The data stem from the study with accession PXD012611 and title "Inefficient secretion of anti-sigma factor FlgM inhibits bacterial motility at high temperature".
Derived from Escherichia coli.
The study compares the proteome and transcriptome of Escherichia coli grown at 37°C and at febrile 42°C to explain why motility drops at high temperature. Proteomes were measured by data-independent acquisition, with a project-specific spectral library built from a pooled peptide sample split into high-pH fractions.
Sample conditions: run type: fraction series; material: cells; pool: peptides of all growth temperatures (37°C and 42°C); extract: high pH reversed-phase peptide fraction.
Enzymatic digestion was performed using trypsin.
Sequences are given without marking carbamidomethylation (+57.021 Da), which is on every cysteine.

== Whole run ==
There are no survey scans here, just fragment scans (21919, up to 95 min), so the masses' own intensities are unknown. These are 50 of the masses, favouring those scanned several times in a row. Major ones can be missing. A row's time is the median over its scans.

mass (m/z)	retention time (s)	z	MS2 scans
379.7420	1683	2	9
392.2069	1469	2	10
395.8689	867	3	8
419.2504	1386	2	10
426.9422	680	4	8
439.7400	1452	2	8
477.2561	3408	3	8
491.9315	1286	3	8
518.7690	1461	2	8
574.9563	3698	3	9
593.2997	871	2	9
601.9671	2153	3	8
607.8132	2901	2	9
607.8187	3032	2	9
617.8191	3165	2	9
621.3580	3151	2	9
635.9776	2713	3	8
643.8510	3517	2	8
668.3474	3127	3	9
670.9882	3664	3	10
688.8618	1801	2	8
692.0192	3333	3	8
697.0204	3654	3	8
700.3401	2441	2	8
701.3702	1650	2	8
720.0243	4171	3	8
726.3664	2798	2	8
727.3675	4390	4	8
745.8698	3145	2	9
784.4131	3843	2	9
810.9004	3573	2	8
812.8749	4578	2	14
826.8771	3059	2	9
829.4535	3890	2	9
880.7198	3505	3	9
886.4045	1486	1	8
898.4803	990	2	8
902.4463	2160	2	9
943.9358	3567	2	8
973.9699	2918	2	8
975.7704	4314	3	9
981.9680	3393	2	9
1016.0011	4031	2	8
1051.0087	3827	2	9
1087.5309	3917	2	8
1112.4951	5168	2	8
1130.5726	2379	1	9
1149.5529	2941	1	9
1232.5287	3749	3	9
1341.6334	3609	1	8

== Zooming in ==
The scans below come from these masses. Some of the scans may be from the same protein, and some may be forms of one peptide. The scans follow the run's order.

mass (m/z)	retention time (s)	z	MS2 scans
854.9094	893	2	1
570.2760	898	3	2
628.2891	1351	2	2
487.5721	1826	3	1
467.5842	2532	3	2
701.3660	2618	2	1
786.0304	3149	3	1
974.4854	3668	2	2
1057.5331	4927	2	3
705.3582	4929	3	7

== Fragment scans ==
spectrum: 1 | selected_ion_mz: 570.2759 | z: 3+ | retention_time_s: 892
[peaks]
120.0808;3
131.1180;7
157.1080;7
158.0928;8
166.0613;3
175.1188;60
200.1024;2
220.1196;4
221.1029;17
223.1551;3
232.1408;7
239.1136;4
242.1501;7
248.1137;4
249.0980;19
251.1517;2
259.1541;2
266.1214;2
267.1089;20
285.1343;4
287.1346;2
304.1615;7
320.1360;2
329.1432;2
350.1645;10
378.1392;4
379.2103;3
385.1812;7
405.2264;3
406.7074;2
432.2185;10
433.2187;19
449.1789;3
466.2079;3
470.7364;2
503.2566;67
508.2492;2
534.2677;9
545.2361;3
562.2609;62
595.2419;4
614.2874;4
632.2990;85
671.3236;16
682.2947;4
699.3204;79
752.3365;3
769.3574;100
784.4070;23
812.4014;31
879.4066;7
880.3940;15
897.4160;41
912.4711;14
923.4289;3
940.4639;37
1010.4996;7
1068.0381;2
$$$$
Possible identities:
1. RFEEHLQHEAQER - almost certain
Identified fragments: immonium F = 120.0808, y1-H2O = 157.1080, y1-NH3 = 158.0928, y1 = 175.1188, internal-AQ = 200.1024, internal-HL-CO = 223.1551, internal-EH-CO = 239.1136, internal-LQ = 242.1501, internal-EH-H2O = 249.0980, internal-HL = 251.1517, internal-EH = 267.1089, y2-NH3 = 287.1346, y2 = 304.1615, internal-EAQ = 329.1432, b5 2+ = 350.1645, internal-HLQ = 379.2103, y6 2+ = 385.1812, a3 = 405.2264, b6 2+ = 406.7074, y3 = 432.2185, b3 = 433.2187, b7 2+ = 470.7364, y4 = 503.2566, internal-EHLQ = 508.2492, a4 = 534.2677, b4-NH3 = 545.2361, b4 = 562.2609, y5-H2O = 614.2874, y5 = 632.2990, a5 = 671.3236, b5-NH3 = 682.2947, b5 = 699.3204, y6-NH3 = 752.3365, y6 = 769.3574, a6 = 784.4070, b6 = 812.4014, y7-H2O = 879.4066, y7-NH3 = 880.3940, y7 = 897.4160, a7 = 912.4711, b7-NH3 = 923.4289, b7 = 940.4639, y8 = 1010.4996

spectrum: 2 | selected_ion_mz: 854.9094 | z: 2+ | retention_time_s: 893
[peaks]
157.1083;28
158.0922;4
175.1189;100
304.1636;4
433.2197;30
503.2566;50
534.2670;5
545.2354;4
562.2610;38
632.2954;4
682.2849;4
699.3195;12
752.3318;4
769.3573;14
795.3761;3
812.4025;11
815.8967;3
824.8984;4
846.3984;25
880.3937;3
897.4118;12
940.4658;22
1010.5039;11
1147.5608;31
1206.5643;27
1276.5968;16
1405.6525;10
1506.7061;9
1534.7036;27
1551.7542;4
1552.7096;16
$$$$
Same neutral mass as scan 1, at another charge and at about the same time. The peaks in common include scan 1's b7, y1, y2, y4, y5, y6, y7 and y8.
Possible identities:
1. RFEEHLQHEAQER - almost certain
Identified fragments: y1-H2O = 157.1083, y1-NH3 = 158.0922, y1 = 175.1189, y2 = 304.1636, b3 = 433.2197, y4 = 503.2566, a4 = 534.2670, b4-NH3 = 545.2354, b4 = 562.2610, y5 = 632.2954, b5-NH3 = 682.2849, b5 = 699.3195, y6-NH3 = 752.3318, y6 = 769.3573, b6-NH3 = 795.3761, b6 = 812.4025, precursor-NH3 2+ = 846.3984, y7-NH3 = 880.3937, y7 = 897.4118, b7 = 940.4658, y8 = 1010.5039, y9 = 1147.5608, b9 = 1206.5643, y10 = 1276.5968, b11 = 1405.6525, a12 = 1506.7061, b12 = 1534.7036, y12 = 1552.7096

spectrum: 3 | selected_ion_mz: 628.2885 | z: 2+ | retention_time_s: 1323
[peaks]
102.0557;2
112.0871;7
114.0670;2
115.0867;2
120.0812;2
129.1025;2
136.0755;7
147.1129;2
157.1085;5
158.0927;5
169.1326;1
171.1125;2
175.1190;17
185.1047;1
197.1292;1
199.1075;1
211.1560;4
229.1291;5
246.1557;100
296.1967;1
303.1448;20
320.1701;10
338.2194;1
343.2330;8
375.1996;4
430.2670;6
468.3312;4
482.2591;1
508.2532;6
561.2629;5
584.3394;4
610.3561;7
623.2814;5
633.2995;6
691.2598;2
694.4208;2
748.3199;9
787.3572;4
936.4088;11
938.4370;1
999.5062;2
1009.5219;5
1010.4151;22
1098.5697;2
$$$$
Possible identities:
1. YRPTDDFDAR - almost certain
Identified fragments: immonium R-NH3 = 112.0871, immonium F = 120.0812, immonium Y = 136.0755, y1-H2O = 157.1085, y1-NH3 = 158.0927, internal-PT-CO = 171.1125, y1 = 175.1190, internal-PT = 199.1075, y2-NH3 = 229.1291, y2 = 246.1557, b2-NH3 = 303.1448, b2 = 320.1701, y4 = 508.2532, y5 = 623.2814, b5 = 633.2995, internal-PTDDFD = 691.2598, b6 = 748.3199, y8 = 936.4088, b8 = 1010.4151
Probable co-eluting peptide: RVVLPEGEEAR, 2+, precursor 627.84. Ions: y3 = 375.1996, b4 = 468.3312, y5 = 561.2629, b6 = 694.4208, y7 = 787.3572, y9 = 999.5062

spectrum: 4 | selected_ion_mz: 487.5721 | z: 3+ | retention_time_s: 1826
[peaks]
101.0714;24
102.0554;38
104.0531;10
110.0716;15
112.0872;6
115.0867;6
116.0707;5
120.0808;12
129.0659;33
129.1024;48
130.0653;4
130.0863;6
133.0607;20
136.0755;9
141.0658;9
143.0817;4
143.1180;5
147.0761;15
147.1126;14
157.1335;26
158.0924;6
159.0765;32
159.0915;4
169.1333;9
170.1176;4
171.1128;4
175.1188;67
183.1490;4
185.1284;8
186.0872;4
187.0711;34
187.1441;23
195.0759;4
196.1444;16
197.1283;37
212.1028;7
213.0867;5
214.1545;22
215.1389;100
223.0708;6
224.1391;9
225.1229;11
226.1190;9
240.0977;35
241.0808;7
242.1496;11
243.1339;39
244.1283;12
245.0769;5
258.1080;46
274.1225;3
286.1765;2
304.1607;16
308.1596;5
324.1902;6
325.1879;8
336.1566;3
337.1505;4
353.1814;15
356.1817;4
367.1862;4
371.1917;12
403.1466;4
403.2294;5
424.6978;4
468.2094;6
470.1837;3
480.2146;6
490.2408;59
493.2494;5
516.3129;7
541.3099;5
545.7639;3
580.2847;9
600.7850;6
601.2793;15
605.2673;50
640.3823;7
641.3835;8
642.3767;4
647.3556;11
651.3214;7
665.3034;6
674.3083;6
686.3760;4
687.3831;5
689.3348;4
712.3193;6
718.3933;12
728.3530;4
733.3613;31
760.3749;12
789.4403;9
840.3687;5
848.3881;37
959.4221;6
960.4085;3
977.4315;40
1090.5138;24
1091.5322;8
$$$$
Possible identities:
1. IEQLEDKDWER - almost certain
Identified fragments: immonium Q = 101.0714, immonium E = 102.0554, immonium R-NH3 = 112.0872, y1-NH3 = 158.0924, immonium W = 159.0915, y1 = 175.1188, internal-QL-CO = 214.1545, a2 = 215.1389, b2-H2O = 225.1229, internal-EQ-H2O = 240.0977, internal-QL = 242.1496, b2 = 243.1339, internal-DK = 244.1283, internal-ED = 245.0769, internal-EQ = 258.1080, y2 = 304.1607, b3-H2O = 353.1814, y5 2+ = 367.1862, b3 = 371.1917, y6 2+ = 424.6978, y7-H2O 2+ = 480.2146, y3 = 490.2408, y8 2+ = 545.7639, y9-H2O 2+ = 600.7850, y9-NH3 2+ = 601.2793, y4 = 605.2673, y10-H2O 2+ = 665.3034, y10 2+ = 674.3083, y5 = 733.3613, y6 = 848.3881, y7-H2O = 959.4221, y7-NH3 = 960.4085, y7 = 977.4315, y8 = 1090.5138

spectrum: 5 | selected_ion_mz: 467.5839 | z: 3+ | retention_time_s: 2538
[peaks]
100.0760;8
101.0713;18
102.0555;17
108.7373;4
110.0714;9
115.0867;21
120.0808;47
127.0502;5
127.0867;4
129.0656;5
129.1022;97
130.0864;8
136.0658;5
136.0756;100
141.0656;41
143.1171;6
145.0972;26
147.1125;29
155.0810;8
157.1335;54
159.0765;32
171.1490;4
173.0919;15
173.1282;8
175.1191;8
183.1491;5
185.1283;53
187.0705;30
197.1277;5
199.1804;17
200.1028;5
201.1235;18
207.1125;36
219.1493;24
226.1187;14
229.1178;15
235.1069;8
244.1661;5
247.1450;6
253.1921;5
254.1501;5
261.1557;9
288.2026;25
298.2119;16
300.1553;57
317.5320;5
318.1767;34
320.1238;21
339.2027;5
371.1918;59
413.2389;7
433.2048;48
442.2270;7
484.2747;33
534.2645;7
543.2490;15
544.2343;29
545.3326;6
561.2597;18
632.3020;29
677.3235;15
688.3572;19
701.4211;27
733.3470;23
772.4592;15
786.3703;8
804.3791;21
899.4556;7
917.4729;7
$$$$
Possible identities:
1. ADIAIIATAQN[Deamidated]GNK - almost certain
Identified fragments: immonium Q = 101.0713, y1-H2O = 129.1022, y1-NH3 = 130.0864, y1 = 147.1125, a2 = 159.0765, b2 = 187.0705, y2 = 261.1557, internal-IAI = 298.2119, b3 = 300.1553, y3 = 318.1767, b4 = 371.1918, internal-DIAI = 413.2389, y4 = 433.2048, b5 = 484.2747, y5-NH3 = 544.2343, y5 = 561.2597, y6 = 632.3020, y7 = 733.3470, y8-H2O = 786.3703, y8 = 804.3791, y9-H2O = 899.4556, y9 = 917.4729

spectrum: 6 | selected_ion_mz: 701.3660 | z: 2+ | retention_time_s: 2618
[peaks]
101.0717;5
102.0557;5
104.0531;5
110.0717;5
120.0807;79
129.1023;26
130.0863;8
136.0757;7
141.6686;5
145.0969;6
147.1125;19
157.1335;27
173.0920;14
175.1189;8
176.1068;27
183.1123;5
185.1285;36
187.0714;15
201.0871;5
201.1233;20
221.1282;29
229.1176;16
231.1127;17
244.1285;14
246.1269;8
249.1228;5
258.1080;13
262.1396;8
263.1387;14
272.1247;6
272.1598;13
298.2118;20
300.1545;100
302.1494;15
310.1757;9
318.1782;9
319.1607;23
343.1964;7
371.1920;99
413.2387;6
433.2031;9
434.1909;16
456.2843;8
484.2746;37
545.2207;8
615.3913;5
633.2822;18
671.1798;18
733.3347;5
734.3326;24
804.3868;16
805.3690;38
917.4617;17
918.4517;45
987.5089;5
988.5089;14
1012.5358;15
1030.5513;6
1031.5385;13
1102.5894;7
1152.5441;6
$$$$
Against scan 5, this peptide measures about 0.99 Da heavier. Recurring here: scan 5's b2, b3, b4, b5 and y1. Shifted by that mass: scan 5's y2 to 262.1396, y3 to 319.1607, y4 to 434.1909, y6 to 633.2822, y7 to 734.3326.
Possible identities:
1. ADIAIIATAQN[Deamidated]GN[Deamidated]K - almost certain
Identified fragments: immonium Q = 101.0717, y1-H2O = 129.1023, y1-NH3 = 130.0863, internal-AT-CO = 145.0969, y1 = 147.1125, internal-IA-CO = 157.1335, internal-AT = 173.0920, internal-IA = 185.1285, b2 = 187.0714, internal-DI-CO = 201.1233, internal-DI = 229.1176, y2-H2O = 244.1285, y2 = 262.1396, a3 = 272.1598, internal-IAI = 298.2118, b3 = 300.1545, y3 = 319.1607, a4 = 343.1964, b4 = 371.1920, internal-DIAI = 413.2387, y4 = 434.1909, a5 = 456.2843, b5 = 484.2746, y5-NH3 = 545.2207, y6 = 633.2822, y7 = 734.3326, y8 = 805.3690, y9 = 918.4517, y10 = 1031.5385

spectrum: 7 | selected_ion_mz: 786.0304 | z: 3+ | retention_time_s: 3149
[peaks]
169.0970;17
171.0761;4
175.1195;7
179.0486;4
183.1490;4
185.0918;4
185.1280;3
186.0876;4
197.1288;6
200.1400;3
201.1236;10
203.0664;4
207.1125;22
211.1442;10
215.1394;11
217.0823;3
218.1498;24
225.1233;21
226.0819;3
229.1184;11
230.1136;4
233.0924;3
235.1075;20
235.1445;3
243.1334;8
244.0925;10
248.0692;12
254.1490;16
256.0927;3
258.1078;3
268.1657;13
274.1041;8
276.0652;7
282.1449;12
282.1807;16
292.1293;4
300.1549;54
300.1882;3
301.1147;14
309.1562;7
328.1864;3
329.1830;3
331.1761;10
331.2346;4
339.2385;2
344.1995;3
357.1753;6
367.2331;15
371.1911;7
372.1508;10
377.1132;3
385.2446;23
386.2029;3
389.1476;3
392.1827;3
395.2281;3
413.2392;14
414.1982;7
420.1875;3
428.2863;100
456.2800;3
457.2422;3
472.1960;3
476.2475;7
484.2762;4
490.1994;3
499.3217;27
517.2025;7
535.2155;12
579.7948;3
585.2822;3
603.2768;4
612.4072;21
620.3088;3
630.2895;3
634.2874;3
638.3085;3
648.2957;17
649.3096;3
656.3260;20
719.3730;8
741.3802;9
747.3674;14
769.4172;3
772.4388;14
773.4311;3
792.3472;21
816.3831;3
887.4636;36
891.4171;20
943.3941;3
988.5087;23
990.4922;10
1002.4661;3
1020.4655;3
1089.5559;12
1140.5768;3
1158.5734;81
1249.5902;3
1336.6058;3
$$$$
Possible identities: unidentified

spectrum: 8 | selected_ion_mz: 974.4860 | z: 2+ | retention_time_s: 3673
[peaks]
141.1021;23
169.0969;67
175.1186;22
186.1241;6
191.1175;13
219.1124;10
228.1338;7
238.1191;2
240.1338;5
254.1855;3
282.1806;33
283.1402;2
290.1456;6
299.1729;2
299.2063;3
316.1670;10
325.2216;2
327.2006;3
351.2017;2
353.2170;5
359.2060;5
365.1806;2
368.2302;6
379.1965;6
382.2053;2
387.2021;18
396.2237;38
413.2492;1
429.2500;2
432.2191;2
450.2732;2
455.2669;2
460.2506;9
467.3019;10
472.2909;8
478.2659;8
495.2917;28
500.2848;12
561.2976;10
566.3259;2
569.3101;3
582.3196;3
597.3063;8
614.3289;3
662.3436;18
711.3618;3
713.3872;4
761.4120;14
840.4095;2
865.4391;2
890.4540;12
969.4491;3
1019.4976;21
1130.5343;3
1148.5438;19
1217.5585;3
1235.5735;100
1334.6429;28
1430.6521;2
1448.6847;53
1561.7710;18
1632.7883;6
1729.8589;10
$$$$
Possible identities:
1. FAPALNVSEEEVTTGLDR - almost certain
Identified fragments: internal-AP-CO = 141.1021, internal-AP = 169.0969, y1 = 175.1186, a2 = 191.1175, b2 = 219.1124, internal-LN = 228.1338, internal-APA = 240.1338, internal-PAL = 282.1806, y2 = 290.1456, internal-ALN = 299.1729, b3 = 316.1670, internal-LNV = 327.2006, internal-APAL = 353.2170, a4 = 359.2060, b4 = 387.2021, internal-PALN = 396.2237, y4 = 460.2506, a5 = 472.2909, internal-PALNV = 495.2917, b5 = 500.2848, y5 = 561.2976, internal-PALNVS = 582.3196, b6-NH3 = 597.3063, b6 = 614.3289, y6 = 662.3436, y7 = 761.4120, y16 2+ = 865.4391, y8 = 890.4540, y9 = 1019.4976, y10-H2O = 1130.5343, y10 = 1148.5438, y11-H2O = 1217.5585, y11 = 1235.5735, y12 = 1334.6429, y13 = 1448.6847, y14 = 1561.7710, y16 = 1729.8589

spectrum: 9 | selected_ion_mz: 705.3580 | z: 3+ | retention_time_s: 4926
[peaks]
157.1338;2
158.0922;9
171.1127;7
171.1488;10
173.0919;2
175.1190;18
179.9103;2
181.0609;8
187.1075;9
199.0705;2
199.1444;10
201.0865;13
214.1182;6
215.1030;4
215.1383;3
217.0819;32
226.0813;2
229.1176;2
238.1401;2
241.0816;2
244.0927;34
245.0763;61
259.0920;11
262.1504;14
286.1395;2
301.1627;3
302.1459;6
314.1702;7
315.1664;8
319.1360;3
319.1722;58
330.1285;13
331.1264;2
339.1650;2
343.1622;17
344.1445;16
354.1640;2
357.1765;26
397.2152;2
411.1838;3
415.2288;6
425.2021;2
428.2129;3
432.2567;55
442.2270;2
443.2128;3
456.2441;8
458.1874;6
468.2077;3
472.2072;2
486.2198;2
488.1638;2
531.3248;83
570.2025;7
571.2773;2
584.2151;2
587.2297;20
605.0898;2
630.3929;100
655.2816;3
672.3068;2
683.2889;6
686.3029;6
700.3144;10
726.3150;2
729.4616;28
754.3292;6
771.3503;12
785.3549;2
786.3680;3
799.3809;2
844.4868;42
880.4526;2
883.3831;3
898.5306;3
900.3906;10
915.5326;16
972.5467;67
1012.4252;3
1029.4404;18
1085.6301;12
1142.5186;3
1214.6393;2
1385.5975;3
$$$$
Possible identities:
1. DEVNELAEELGADVVVIGSR - almost certain
Identified fragments: y1-NH3 = 158.0922, internal-LG = 171.1127, internal-VV-CO = 171.1488, internal-AE-CO = 173.0919, y1 = 175.1190, internal-DV-CO = 187.1075, internal-VV = 199.1444, internal-AE = 201.0865, internal-VN = 214.1182, internal-DV = 215.1030, a2 = 217.0819, internal-NE-H2O = 226.0813, internal-EV = 229.1176, internal-EE-H2O = 241.0816, internal-NE = 244.0927, b2 = 245.0763, internal-EE = 259.0920, y2 = 262.1504, internal-ADV = 286.1395, y3-H2O = 301.1627, y3-NH3 = 302.1459, internal-ELA = 314.1702, y3 = 319.1722, internal-AEE = 330.1285, internal-NEL-H2O = 339.1650, internal-EVN = 343.1622, b3 = 344.1445, internal-NEL = 357.1765, y4-NH3 = 415.2288, internal-NELA = 428.2129, y4 = 432.2567, internal-ELAE = 443.2128, internal-VNEL = 456.2441, b4 = 458.1874, y5 = 531.3248, b5-NH3 = 570.2025, b5 = 587.2297, y6 = 630.3929, b6-NH3 = 683.2889, b6 = 700.3144, y7 = 729.4616, b7-NH3 = 754.3292, b7 = 771.3503, y8 = 844.4868, b8 = 900.3906, y9 = 915.5326, y10 = 972.5467, b9 = 1029.4404, y11 = 1085.6301, b10 = 1142.5186, b13 = 1385.5975

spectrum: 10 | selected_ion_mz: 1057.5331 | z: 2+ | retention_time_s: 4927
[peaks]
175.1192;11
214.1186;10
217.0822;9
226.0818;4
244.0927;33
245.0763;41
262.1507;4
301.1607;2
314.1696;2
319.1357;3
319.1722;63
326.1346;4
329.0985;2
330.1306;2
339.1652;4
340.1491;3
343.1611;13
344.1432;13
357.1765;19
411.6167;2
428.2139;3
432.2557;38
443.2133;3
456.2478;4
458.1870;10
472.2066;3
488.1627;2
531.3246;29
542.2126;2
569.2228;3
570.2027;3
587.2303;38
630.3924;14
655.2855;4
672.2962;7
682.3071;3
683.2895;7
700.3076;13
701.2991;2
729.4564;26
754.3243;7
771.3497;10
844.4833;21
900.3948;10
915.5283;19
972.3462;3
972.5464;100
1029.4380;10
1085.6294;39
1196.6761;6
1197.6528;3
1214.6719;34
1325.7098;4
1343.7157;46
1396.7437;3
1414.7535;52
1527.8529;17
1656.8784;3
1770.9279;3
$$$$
The same neutral mass as scan 9, in a different charge state and at about the same time. The peaks in common include that scan's y4, y5, y6, y7, y8, y9, y10 and y11.
Possible identities:
1. DEVNELAEELGADVVVIGSR - almost certain
Identified fragments: y1 = 175.1192, internal-VN = 214.1186, a2 = 217.0822, internal-NE-H2O = 226.0818, internal-NE = 244.0927, b2 = 245.0763, y2 = 262.1507, y3-H2O = 301.1607, internal-ELA = 314.1696, y3 = 319.1722, b3-H2O = 326.1346, internal-AEE = 330.1306, internal-NEL-H2O = 339.1652, internal-EVN = 343.1611, b3 = 344.1432, internal-NEL = 357.1765, internal-NELA = 428.2139, y4 = 432.2557, internal-ELAE = 443.2133, internal-VNEL = 456.2478, b4 = 458.1870, internal-EVNE = 472.2066, y5 = 531.3246, b5-H2O = 569.2228, b5-NH3 = 570.2027, b5 = 587.2303, y6 = 630.3924, b6-H2O = 682.3071, b6-NH3 = 683.2895, b6 = 700.3076, y7 = 729.4564, b7-NH3 = 754.3243, b7 = 771.3497, y8 = 844.4833, b8 = 900.3948, y9 = 915.5283, y10 = 972.5464, b9 = 1029.4380, y11 = 1085.6294, y12-NH3 = 1197.6528, y12 = 1214.6719, y13-H2O = 1325.7098, y13 = 1343.7157, y14-H2O = 1396.7437, y14 = 1414.7535, y16 = 1656.8784, y17 = 1770.9279

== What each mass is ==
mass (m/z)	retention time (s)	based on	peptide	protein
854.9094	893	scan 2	RFEEHLQHEAQER	uspG
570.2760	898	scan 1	RFEEHLQHEAQER	uspG
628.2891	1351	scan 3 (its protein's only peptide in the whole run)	YRPTDDFDAR	slmA (rests on one peptide)
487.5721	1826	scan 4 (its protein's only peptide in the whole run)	IEQLEDKDWER	prmA (rests on one peptide)
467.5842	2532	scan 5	ADIAIIATAQN[Deamidated]GNK	yajG
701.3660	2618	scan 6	ADIAIIATAQN[Deamidated]GN[Deamidated]K	yajG
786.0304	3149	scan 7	no label	-
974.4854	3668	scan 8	FAPALNVSEEEVTTGLDR	astC
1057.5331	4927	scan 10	DEVNELAEELGADVVVIGSR	uspG
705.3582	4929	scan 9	DEVNELAEELGADVVVIGSR	uspG

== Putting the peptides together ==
- Scans 1, 2, 9 and 10: 2 peptides of Universal stress protein UP12 (uspG, P39177). These scans cover residues 57-69 and 95-114 of its 142 residues.